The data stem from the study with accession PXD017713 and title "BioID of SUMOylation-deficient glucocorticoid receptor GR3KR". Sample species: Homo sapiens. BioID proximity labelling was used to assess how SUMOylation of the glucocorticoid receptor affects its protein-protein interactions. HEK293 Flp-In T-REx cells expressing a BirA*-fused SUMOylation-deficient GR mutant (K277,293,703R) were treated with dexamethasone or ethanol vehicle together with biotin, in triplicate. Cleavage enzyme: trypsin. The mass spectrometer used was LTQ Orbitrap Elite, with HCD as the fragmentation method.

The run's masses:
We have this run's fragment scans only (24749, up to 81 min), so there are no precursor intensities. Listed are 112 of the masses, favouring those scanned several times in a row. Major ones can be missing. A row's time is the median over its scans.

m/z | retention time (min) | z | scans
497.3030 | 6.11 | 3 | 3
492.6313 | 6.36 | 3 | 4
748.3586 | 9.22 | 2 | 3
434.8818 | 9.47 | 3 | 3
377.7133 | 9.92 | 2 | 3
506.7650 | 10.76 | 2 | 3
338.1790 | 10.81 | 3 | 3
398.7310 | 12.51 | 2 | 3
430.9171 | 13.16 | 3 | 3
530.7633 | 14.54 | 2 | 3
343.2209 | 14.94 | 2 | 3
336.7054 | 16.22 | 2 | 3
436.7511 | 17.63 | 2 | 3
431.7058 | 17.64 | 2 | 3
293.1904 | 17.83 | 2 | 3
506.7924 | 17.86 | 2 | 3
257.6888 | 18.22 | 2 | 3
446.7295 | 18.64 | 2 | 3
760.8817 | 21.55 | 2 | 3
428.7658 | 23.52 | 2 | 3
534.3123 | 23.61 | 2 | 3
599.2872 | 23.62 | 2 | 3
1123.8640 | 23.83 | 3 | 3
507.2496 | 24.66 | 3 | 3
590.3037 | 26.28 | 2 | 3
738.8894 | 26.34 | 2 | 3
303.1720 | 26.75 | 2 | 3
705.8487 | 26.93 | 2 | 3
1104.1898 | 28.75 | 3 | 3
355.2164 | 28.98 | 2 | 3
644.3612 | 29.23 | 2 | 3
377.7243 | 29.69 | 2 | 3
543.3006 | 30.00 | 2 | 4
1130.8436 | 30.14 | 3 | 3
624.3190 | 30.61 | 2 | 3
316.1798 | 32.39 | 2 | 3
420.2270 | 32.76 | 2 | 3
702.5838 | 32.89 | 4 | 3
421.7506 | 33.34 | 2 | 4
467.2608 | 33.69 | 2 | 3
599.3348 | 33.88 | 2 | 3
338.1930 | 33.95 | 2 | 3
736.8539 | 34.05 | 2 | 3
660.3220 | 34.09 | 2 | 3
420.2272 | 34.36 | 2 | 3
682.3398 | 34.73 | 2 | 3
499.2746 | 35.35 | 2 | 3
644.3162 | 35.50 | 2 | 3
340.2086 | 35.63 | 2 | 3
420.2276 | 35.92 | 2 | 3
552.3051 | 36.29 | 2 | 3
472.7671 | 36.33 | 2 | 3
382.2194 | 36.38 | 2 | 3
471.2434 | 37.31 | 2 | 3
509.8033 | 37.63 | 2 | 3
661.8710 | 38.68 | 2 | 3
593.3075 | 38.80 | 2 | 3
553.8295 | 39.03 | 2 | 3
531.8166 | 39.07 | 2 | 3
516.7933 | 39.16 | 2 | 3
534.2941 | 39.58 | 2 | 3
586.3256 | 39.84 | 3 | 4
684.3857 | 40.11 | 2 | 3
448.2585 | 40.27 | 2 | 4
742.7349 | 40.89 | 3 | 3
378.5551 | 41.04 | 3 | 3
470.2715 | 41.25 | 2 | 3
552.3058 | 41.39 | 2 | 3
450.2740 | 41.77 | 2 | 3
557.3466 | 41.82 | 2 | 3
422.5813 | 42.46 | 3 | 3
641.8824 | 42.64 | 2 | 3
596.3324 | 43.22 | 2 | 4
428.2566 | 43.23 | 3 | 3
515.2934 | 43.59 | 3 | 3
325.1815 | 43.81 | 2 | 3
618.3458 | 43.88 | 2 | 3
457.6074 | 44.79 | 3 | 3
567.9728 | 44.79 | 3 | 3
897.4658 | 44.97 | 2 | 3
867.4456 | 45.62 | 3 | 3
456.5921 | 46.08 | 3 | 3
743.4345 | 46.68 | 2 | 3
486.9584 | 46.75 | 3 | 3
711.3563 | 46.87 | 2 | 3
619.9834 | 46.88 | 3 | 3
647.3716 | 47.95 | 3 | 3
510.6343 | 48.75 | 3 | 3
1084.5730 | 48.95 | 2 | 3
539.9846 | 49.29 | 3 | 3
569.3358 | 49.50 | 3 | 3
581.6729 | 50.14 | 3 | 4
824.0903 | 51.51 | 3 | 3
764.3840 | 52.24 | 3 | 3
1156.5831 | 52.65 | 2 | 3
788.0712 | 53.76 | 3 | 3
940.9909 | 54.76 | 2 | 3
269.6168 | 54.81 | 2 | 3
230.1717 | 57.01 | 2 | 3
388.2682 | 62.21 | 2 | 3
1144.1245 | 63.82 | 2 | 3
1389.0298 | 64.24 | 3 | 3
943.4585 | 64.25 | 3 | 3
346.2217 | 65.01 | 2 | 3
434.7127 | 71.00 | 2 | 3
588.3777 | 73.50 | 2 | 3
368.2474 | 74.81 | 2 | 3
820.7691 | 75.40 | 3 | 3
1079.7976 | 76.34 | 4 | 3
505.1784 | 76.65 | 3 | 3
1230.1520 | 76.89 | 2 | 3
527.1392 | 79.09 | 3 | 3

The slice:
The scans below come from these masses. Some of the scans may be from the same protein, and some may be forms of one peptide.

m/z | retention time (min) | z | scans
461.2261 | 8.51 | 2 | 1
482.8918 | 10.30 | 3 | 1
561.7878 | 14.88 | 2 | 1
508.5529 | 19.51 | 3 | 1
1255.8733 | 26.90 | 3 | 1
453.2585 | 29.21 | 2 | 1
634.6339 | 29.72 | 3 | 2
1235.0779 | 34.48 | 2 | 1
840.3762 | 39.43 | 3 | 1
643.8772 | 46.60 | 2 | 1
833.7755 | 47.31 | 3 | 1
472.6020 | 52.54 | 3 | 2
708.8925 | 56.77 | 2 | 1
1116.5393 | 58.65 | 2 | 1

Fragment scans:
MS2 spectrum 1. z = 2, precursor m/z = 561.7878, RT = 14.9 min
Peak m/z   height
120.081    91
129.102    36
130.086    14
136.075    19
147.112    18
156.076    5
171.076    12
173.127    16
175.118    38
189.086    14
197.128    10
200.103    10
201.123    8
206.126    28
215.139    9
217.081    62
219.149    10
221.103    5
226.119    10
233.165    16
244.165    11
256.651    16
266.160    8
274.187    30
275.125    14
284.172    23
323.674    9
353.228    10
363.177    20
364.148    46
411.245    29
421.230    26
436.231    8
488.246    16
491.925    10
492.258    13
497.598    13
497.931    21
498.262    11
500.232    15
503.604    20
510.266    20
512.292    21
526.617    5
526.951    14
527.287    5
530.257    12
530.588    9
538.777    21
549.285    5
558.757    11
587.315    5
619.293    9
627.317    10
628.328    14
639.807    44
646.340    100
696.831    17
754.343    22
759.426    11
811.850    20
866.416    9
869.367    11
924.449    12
Putative peptide: TDFIPQHHK - high
Source protein: Methylcrotonoyl-CoA carboxylase subunit alpha, mitochondrial (MCCC1, Q96RQ3)
Fragment matches: 646.340 = y5; 120.081 = immonium F; 217.081 = b2; 364.148 = b3; 129.102 = y1-H2O; 421.230 = y3; 284.172 = y2; 363.177 = internal PQH; 147.112 = y1; 500.232 = internal PQHH; 189.086 = a2; 130.086 = y1-NH3; 759.426 = y6; 323.674 = y5^2; 266.160 = y2-H2O; 549.285 = y4

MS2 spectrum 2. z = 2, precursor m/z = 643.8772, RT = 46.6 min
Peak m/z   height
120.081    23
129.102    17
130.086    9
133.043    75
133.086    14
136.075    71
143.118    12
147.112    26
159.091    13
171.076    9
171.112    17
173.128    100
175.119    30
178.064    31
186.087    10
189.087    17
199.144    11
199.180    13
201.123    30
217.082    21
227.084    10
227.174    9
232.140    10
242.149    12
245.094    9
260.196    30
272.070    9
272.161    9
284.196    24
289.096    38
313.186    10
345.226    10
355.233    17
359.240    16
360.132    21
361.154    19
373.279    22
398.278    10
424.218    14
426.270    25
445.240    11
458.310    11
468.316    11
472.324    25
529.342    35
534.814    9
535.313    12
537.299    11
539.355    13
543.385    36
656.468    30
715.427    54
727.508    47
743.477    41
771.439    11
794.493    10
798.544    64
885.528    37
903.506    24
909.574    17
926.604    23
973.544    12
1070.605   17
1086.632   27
Putative peptide: SLC[Carbamidomethyl]QAALGLILK - high
Source protein: Methylcrotonoyl-CoA carboxylase subunit alpha, mitochondrial (MCCC1, Q96RQ3)
Fragment matches: 173.128 = a2; 133.043 = immonium C(cam); 798.544 = y8; 727.508 = y7; 543.385 = y5; 201.123 = b2; 656.468 = y6; 260.196 = y2; 1086.632 = y10; 147.112 = y1; 284.196 = internal LGL; 926.604 = y9; 373.279 = y3; 360.132 = internal C[Carbamidomethyl]QA; 361.154 = b3; 355.233 = internal ALGL; 129.102 = y1-H2O; 909.574 = y9-NH3; 242.149 = internal ALG; 313.186 = internal AALG; 130.086 = y1-NH3

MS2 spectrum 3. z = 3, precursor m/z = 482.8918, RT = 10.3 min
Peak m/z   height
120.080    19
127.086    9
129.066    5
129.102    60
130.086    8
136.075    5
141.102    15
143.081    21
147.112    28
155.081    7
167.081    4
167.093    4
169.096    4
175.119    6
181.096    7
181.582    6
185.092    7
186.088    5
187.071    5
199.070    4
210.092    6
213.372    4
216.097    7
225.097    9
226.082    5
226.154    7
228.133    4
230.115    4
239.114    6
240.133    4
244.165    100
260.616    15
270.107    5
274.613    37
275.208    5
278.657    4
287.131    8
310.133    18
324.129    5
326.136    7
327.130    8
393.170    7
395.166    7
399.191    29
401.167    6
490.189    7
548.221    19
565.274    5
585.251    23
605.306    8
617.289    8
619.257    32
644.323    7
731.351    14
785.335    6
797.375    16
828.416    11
Putative peptide: HSHGEAPSVDADPK - high
Source protein: Zinc finger protein 217 (ZNF217, O75362)
Fragment matches: 244.165 = y2; 129.102 = y1-H2O; 274.613 = b5^2; 619.257 = b6; 147.112 = y1; 585.251 = internal PSVDAD; 548.221 = b5; 310.133 = b6^2; 141.102 = internal AP-CO; 731.351 = y7; 828.416 = y8; 225.097 = b2; 130.086 = y1-NH3; 226.154 = y2-H2O; 393.170 = b8-H2O^2; 185.092 = internal PS; 644.323 = y6; 395.166 = internal HGEA; 181.582 = b3^2; 210.092 = b4^2; 401.167 = b4-H2O; 785.335 = b8-H2O; 324.129 = internal HGE; 187.071 = internal GE; 169.096 = internal AP; 167.081 = internal PS-H2O

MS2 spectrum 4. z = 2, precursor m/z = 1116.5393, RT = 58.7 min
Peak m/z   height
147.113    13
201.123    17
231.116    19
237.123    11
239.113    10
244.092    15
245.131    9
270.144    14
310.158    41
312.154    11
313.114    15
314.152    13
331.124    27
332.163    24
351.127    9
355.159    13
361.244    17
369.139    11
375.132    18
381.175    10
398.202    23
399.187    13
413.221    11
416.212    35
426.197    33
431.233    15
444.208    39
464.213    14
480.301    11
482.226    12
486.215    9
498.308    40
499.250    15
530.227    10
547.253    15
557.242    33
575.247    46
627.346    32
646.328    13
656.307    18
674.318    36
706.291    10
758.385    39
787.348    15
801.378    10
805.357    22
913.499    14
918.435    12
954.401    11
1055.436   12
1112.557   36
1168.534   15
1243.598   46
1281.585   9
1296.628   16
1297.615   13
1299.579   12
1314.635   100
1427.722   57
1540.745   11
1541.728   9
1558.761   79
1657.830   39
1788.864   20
Putative peptide: AGDSLMVMIAMK[Biotin]MEHTIK - fairly high
Source protein: Methylcrotonoyl-CoA carboxylase subunit alpha, mitochondrial (MCCC1, Q96RQ3)
Fragment matches: 1314.635 = y9; 1558.761 = y11; 1427.722 = y10; 1243.598 = y8; 575.247 = b6; 498.308 = y4; 1657.830 = y12; 758.385 = y6; 444.208 = b5; 674.318 = b7; 1112.557 = y7; 416.212 = a5; 426.197 = b5-H2O; 557.242 = b6-H2O; 627.346 = y5; 331.124 = b4; 332.163 = internal SLM; 805.357 = b8; 1788.864 = y13; 231.116 = internal MV; 656.307 = b7-H2O; 201.123 = internal SL; 361.244 = y3; 1296.628 = y9-H2O; 244.092 = b3; 313.114 = b4-H2O; 547.253 = a6; 787.348 = b8-H2O; 431.233 = internal SLMV; 1297.615 = y9-NH3; 314.152 = internal SLM-H2O; 147.113 = y1; 918.435 = b9; 1540.745 = y11-H2O; 239.113 = internal HT; 1541.728 = y11-NH3; 245.131 = internal LM

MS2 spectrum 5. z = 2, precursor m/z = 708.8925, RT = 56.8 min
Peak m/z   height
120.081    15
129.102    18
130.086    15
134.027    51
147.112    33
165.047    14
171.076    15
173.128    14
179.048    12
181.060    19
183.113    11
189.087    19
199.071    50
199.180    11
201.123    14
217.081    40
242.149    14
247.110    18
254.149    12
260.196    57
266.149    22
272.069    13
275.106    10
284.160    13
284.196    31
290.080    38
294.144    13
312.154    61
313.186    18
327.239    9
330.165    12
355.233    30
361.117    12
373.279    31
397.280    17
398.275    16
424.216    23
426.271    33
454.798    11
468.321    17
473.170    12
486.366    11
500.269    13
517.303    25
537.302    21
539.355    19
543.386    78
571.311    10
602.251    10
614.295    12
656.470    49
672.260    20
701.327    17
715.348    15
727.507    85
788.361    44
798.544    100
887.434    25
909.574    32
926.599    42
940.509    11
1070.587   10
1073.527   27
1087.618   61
Compared with scan 2, this peptide measures about 130.03 Da heavier. The peaks in common include that scan's y1, y2, y3, y5, y6, y7 and y8.
Putative peptide: ESLC[Carbamidomethyl]Q[Deamidated]AALGLILK - high
Source protein: Methylcrotonoyl-CoA carboxylase subunit alpha, mitochondrial (MCCC1, Q96RQ3)
Fragment matches: 798.544 = y8; 727.507 = y7; 543.386 = y5; 312.154 = b3-H2O; 1087.618 = y10; 260.196 = y2; 199.071 = b2-H2O; 656.470 = y6; 217.081 = b2; 290.080 = internal C[Carbamidomethyl]Q[Deamidated]; 147.112 = y1; 284.196 = internal LGL; 373.279 = y3; 355.233 = internal ALGL; 672.260 = b6-H2O; 189.087 = a2; 313.186 = internal AALG; 129.102 = y1-H2O; 397.280 = internal LGLI; 130.086 = y1-NH3; 242.149 = internal ALG; 201.123 = internal SL; 173.128 = internal SL-CO; 361.117 = internal C[Carbamidomethyl]Q[Deamidated]A; 330.165 = b3; 486.366 = y4; 183.113 = internal SL-H2O; 1070.587 = y10-NH3

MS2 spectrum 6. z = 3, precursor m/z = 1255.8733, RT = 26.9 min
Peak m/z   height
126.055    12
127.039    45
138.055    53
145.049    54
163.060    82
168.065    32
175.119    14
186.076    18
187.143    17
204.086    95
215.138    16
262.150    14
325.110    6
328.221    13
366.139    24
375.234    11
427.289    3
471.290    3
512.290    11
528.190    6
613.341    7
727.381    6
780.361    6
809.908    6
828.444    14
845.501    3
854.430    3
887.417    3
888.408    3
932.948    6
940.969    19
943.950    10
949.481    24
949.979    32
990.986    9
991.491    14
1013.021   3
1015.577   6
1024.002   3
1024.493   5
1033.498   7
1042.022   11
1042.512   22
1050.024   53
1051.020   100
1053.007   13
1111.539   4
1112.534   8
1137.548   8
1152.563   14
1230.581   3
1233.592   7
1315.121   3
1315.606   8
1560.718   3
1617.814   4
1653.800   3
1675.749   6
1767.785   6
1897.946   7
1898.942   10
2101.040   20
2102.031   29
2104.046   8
Putative peptide: TILVDNNTWNNTHISR carrying about 1867 Da of N-glycan of unsettled composition, taking the precursor as the M+1 isotope peak - fairly high
Source protein: Dolichyl-diphosphooligosaccharide--protein glycosyltransferase subunit STT3A (STT3A, P46977)
Fragment matches: 1051.020 = Y1^2; 204.086 = HexNAc; 138.055 = HexNAc fragment; 168.065 = HexNAc-2H2O; 949.979 = Y0^2 13C; 2102.031 = Y1 13C; 366.139 = HexHexNAc; 949.481 = Y0^2; 2101.040 = Y1; 186.076 = HexNAc-H2O; 187.143 = a2; 215.138 = b2; 262.150 = y2; 1152.563 = Y2^2; 175.119 = y1; 328.221 = b3; 512.290 = y4; 375.234 = y3; 1898.942 = Y0 13C; 1897.946 = Y0; 613.341 = y5; 727.381 = y6; 528.190 = Hex2HexNAc; 427.289 = b4; 854.430 = b8-NH3

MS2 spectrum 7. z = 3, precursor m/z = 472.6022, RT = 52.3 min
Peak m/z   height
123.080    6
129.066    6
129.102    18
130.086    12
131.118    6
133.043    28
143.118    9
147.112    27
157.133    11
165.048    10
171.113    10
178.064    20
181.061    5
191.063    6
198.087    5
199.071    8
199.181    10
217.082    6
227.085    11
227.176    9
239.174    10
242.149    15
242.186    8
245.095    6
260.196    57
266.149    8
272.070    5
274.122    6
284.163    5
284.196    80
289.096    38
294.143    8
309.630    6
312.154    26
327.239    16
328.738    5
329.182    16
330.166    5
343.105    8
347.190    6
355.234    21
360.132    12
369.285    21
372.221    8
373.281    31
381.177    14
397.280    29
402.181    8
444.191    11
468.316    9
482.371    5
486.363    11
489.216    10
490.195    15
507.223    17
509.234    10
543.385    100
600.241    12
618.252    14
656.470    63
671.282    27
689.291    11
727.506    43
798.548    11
Relative to scan 5, this peptide measures about 0.99 Da lighter. The peaks in common include that scan's y1, y2, y3, y4, y5, y6, y7 and y8.
Putative peptide: ESLC[Carbamidomethyl]QAALGLILK - high
Source protein: Methylcrotonoyl-CoA carboxylase subunit alpha, mitochondrial (MCCC1, Q96RQ3)
Fragment matches: 543.385 = y5; 284.196 = internal LGL; 656.470 = y6; 260.196 = y2; 727.506 = y7; 289.096 = internal C[Carbamidomethyl]Q; 373.281 = y3; 397.280 = internal LGLI; 133.043 = immonium C(cam); 147.112 = y1; 671.282 = b6-H2O; 312.154 = b3-H2O; 355.234 = internal ALGL; 129.102 = y1-H2O; 490.195 = b4; 242.149 = internal ALG; 618.252 = b5; 600.241 = b5-H2O; 130.086 = y1-NH3; 360.132 = internal C[Carbamidomethyl]QA; 486.363 = y4; 798.548 = y8; 689.291 = b6; 199.181 = internal LI-CO; 171.113 = internal LG; 143.118 = internal LG-CO; 227.176 = internal LI; 402.181 = internal LC[Carbamidomethyl]Q; 199.071 = b2-H2O; 242.186 = y2-H2O; 217.082 = b2; 274.122 = internal LC[Carbamidomethyl]; 330.166 = b3; 328.738 = y6^2

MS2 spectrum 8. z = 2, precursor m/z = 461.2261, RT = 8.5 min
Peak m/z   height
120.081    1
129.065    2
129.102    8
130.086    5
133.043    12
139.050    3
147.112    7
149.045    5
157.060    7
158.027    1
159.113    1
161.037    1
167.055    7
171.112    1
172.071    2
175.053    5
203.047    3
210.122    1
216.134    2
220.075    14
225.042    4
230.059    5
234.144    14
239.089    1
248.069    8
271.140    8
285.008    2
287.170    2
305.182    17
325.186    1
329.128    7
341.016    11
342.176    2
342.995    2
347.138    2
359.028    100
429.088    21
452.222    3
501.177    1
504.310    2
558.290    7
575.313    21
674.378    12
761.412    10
Putative peptide: C[Carbamidomethyl]SVNGVASK - high
Source protein: Methylcrotonoyl-CoA carboxylase subunit alpha, mitochondrial (MCCC1, Q96RQ3)
Fragment matches: 575.313 = y6; 305.182 = y3; 234.144 = y2; 220.075 = a2; 674.378 = y7; 133.043 = a1; 761.412 = y8; 248.069 = b2; 271.140 = internal VNG; 129.102 = y1-H2O; 558.290 = y6-NH3; 147.112 = y1; 329.128 = b3-H2O; 230.059 = b2-H2O; 130.086 = y1-NH3; 452.222 = precursor-H2O^2; 347.138 = b3; 172.071 = internal NG; 216.134 = y2-H2O; 342.176 = internal NGVA; 287.170 = y3-H2O; 501.177 = b5-NH3; 171.112 = internal VA

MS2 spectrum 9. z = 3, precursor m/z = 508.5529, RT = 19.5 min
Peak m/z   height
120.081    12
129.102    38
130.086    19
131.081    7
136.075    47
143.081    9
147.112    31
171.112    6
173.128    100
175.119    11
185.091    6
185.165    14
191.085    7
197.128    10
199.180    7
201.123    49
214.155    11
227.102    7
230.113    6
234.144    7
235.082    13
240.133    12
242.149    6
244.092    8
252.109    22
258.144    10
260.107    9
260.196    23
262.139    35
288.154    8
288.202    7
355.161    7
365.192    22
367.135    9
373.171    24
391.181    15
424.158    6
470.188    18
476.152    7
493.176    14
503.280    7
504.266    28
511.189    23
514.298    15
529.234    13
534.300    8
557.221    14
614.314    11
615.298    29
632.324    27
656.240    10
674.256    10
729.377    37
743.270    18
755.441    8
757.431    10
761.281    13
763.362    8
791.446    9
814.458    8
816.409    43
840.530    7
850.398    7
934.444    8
Putative peptide: NHDGSYSMQIEDK - high
Source protein: Methylcrotonoyl-CoA carboxylase subunit alpha, mitochondrial (MCCC1, Q96RQ3)
Fragment matches: 136.075 = immonium Y; 129.102 = y1-H2O; 262.139 = y2; 147.112 = y1; 615.298 = y5-NH3; 504.266 = y4; 632.324 = y5; 373.171 = y3-H2O; 511.189 = b5; 252.109 = b2; 130.086 = y1-NH3; 743.270 = b7-H2O; 391.181 = y3; 493.176 = b5-H2O; 761.281 = b7; 235.082 = b2-NH3; 614.314 = y5-H2O; 656.240 = b6-H2O; 674.256 = b6; 367.135 = b3; 763.362 = y6; 850.398 = y7; 424.158 = b4

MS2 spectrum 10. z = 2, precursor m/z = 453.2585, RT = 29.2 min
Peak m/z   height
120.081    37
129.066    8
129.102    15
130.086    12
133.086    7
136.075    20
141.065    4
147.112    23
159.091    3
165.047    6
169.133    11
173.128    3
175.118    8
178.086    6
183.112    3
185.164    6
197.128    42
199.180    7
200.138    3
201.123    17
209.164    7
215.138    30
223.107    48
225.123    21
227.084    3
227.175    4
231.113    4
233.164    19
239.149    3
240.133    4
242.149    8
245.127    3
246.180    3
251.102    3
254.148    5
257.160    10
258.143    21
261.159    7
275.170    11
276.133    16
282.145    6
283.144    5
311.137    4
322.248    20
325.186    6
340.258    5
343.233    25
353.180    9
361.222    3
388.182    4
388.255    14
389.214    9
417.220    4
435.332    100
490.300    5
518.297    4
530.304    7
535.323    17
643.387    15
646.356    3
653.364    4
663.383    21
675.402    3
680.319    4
Putative peptide: ELGAFLQK - high
Source protein: Proline-rich protein 12 (PRR12, Q9ULL5)
Fragment matches: 120.081 = immonium F; 215.138 = a2; 147.112 = y1; 258.143 = y2-NH3; 663.383 = y6; 225.123 = b2-H2O; 535.323 = y4; 276.133 = internal GAF; 129.102 = y1-H2O; 388.255 = y3; 130.086 = y1-NH3; 275.170 = y2; 257.160 = y2-H2O; 353.180 = b4-H2O; 242.149 = internal LGA; 282.145 = b3-H2O; 518.297 = y4-NH3; 646.356 = y6-NH3

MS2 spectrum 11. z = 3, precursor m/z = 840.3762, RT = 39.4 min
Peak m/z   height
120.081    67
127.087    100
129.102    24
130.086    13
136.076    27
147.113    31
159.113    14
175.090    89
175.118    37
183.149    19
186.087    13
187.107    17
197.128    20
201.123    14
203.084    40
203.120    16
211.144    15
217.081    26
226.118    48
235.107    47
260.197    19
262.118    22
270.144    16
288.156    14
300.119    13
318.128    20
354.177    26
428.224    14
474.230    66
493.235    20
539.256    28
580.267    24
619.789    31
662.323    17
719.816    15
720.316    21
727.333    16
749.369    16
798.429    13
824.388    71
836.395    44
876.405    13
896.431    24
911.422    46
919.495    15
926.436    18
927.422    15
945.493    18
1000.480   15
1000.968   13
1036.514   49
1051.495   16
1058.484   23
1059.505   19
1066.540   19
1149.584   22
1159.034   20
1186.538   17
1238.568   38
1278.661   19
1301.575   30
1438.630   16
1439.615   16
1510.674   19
Putative peptide: AMTDTFTLQ[Deamidated]AHDQFSPFSSSSGR - low; alternatively AMTDTFTLQAHDQFSPFSSSSGR as its M+1 isotope - very low
The 1 Da shift has two readings: isotope or deamidation.
Source protein: Methylcrotonoyl-CoA carboxylase subunit alpha, mitochondrial (MCCC1, Q96RQ3)
Fragment matches for the first candidate: 175.090 = a2; 824.388 = y8; 120.081 = immonium F; 911.422 = y9; 203.084 = b2; 175.118 = y1; 1301.575 = y12; 580.267 = y6; 1058.484 = y10; 720.316 = y13^2 13C; 1159.034 = y21^2; 318.128 = internal TDT; 493.235 = y5; 1186.538 = y11; 727.333 = y7; 1438.630 = y13; 719.816 = y13^2; 300.119 = internal TDT-H2O; 876.405 = y16^2

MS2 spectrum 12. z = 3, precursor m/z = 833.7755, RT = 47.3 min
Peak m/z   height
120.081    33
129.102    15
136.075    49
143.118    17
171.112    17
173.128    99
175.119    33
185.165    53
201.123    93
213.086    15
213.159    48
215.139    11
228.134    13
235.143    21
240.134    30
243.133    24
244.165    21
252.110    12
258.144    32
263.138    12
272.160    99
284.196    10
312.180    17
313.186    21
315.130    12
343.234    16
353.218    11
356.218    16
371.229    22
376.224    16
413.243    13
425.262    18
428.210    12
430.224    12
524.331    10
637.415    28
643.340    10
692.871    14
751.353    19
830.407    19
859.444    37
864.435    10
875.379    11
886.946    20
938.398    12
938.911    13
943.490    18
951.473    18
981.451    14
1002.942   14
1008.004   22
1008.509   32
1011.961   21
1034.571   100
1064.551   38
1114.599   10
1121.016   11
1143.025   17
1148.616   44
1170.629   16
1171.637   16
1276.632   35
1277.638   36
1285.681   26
Putative peptide: no confident match

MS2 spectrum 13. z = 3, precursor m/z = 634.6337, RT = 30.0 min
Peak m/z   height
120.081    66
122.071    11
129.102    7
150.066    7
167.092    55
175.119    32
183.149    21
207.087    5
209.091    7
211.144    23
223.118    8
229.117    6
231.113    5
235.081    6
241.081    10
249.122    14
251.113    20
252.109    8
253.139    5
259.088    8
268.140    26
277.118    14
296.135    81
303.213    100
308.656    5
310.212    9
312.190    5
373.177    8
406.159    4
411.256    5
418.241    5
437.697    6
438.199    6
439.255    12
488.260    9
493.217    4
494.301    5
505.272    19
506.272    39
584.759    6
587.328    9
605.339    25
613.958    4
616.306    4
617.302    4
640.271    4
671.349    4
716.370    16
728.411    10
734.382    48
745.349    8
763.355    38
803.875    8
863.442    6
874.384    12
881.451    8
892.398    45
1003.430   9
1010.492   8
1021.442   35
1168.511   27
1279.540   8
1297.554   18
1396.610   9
Putative peptide: H[Carbamidomethyl]TPLVEFEEEESDKR - very low; alternatively [Carbamidomethyl]-HTPLVEFEEEESDKR - very low
These differ only in where the modification sits.
Source protein: Methylcrotonoyl-CoA carboxylase subunit alpha, mitochondrial (MCCC1, Q96RQ3), if the peptide is right
Fragment matches for the first candidate: 303.213 = y2; 296.135 = b2; 120.081 = immonium F; 167.092 = a1; 734.382 = b6; 892.398 = y7; 506.272 = b4; 763.355 = y6; 1021.442 = y8; 175.119 = y1; 1168.511 = y9; 268.140 = a2; 605.339 = b5; 211.144 = internal PL; 183.149 = internal PL-CO; 505.272 = y4; 1297.554 = y10; 716.370 = b6-H2O; 277.118 = internal EF; 249.122 = internal EF-CO; 874.384 = y7-H2O; 439.255 = internal PLVE; 1003.430 = y8-H2O; 587.328 = b5-H2O; 310.212 = internal PLV; 488.260 = b4-H2O; 1396.610 = y11; 803.875 = y13^2; 373.177 = y6-H2O^2; 1010.492 = b8; 1279.540 = y10-H2O; 881.451 = b7; 745.349 = y6-H2O; 438.199 = y7-H2O^2 13C; 437.697 = y7-H2O^2; 863.442 = b7-H2O; 229.117 = internal VE; 584.759 = y9^2; 418.241 = y3; 308.656 = y5-H2O^2; 312.190 = internal TPL; 411.256 = internal TPLV; 253.139 = y4^2; 640.271 = y10-H2O^2; 406.159 = internal EFE; 616.306 = y5-H2O

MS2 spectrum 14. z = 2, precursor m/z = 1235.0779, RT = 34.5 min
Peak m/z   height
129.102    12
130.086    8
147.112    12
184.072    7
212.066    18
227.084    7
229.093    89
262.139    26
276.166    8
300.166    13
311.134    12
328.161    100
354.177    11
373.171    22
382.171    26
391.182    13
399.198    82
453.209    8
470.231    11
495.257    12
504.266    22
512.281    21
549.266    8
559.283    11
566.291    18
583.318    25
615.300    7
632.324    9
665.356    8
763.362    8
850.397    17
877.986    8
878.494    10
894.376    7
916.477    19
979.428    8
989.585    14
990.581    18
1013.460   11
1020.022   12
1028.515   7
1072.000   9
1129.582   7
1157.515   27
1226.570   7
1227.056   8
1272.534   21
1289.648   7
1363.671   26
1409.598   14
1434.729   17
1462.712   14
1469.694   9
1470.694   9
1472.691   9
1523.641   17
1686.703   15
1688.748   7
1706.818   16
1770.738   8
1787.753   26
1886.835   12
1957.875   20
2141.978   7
Compared with scan 9, this peptide measures about 945.50 Da heavier. Recurring here: scan 9's y1, y2, y3, y4, y5, y6 and y7.
Putative peptide: NNVAIAVTYNHDGSYSMQIEDK - fairly high
Source protein: Methylcrotonoyl-CoA carboxylase subunit alpha, mitochondrial (MCCC1, Q96RQ3)
Fragment matches: 328.161 = b3; 229.093 = b2; 399.198 = b4; 1157.515 = y10; 1787.753 = y15; 382.171 = b4-NH3; 262.139 = y2; 583.318 = b6; 373.171 = y3-H2O; 504.266 = y4; 1272.534 = y11; 512.281 = b5; 212.066 = b2-NH3; 566.291 = b6-NH3; 1523.641 = y13; 850.397 = y7; 1686.703 = y14; 1409.598 = y12; 391.182 = y3; 300.166 = a3; 147.112 = y1; 311.134 = b3-NH3; 1886.835 = y16; 495.257 = b5-NH3; 129.102 = y1-H2O; 1013.460 = y8; 632.324 = y5; 665.356 = b7-NH3; 1770.738 = y15-NH3; 763.362 = y6; 130.086 = y1-NH3; 979.428 = y17^2; 894.376 = y15^2; 615.300 = y5-NH3; 2141.978 = y19

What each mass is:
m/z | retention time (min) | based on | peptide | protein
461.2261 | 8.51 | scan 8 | C[Carbamidomethyl]SVNGVASK | MCCC1
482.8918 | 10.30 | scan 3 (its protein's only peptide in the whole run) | HSHGEAPSVDADPK | ZNF217 (rests on one peptide)
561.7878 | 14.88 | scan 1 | TDFIPQHHK | MCCC1
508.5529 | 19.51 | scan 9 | NHDGSYSMQIEDK | MCCC1
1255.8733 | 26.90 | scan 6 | TILVDNNTWNNTHISR carrying about 1867 Da of N-glycan of unsettled composition, taking the precursor as the M+1 isotope peak | STT3A
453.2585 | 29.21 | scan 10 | ELGAFLQK | PRR12
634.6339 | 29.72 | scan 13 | H[Carbamidomethyl]TPLVEFEEEESDKR (only a guess) | MCCC1, if the peptide is right
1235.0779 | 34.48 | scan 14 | NNVAIAVTYNHDGSYSMQIEDK | MCCC1
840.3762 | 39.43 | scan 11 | AMTDTFTLQ[Deamidated]AHDQFSPFSSSSGR (uncertain) | MCCC1
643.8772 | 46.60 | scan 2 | SLC[Carbamidomethyl]QAALGLILK | MCCC1
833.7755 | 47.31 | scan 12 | unlabelled | -
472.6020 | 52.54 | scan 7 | ESLC[Carbamidomethyl]QAALGLILK | MCCC1
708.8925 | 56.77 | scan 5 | ESLC[Carbamidomethyl]Q[Deamidated]AALGLILK | MCCC1
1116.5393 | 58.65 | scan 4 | AGDSLMVMIAMK[Biotin]MEHTIK | MCCC1

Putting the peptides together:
- Scans 1, 2, 4, 5, 7, 8, 9, 11 and 14: 8 peptides of Methylcrotonoyl-CoA carboxylase subunit alpha, mitochondrial (MCCC1, Q96RQ3). These scans cover residues 486-494, 506-518, 521-543, 560-581, 600-608 and 670-687 of its 725 residues. Scan 13 may belong here too.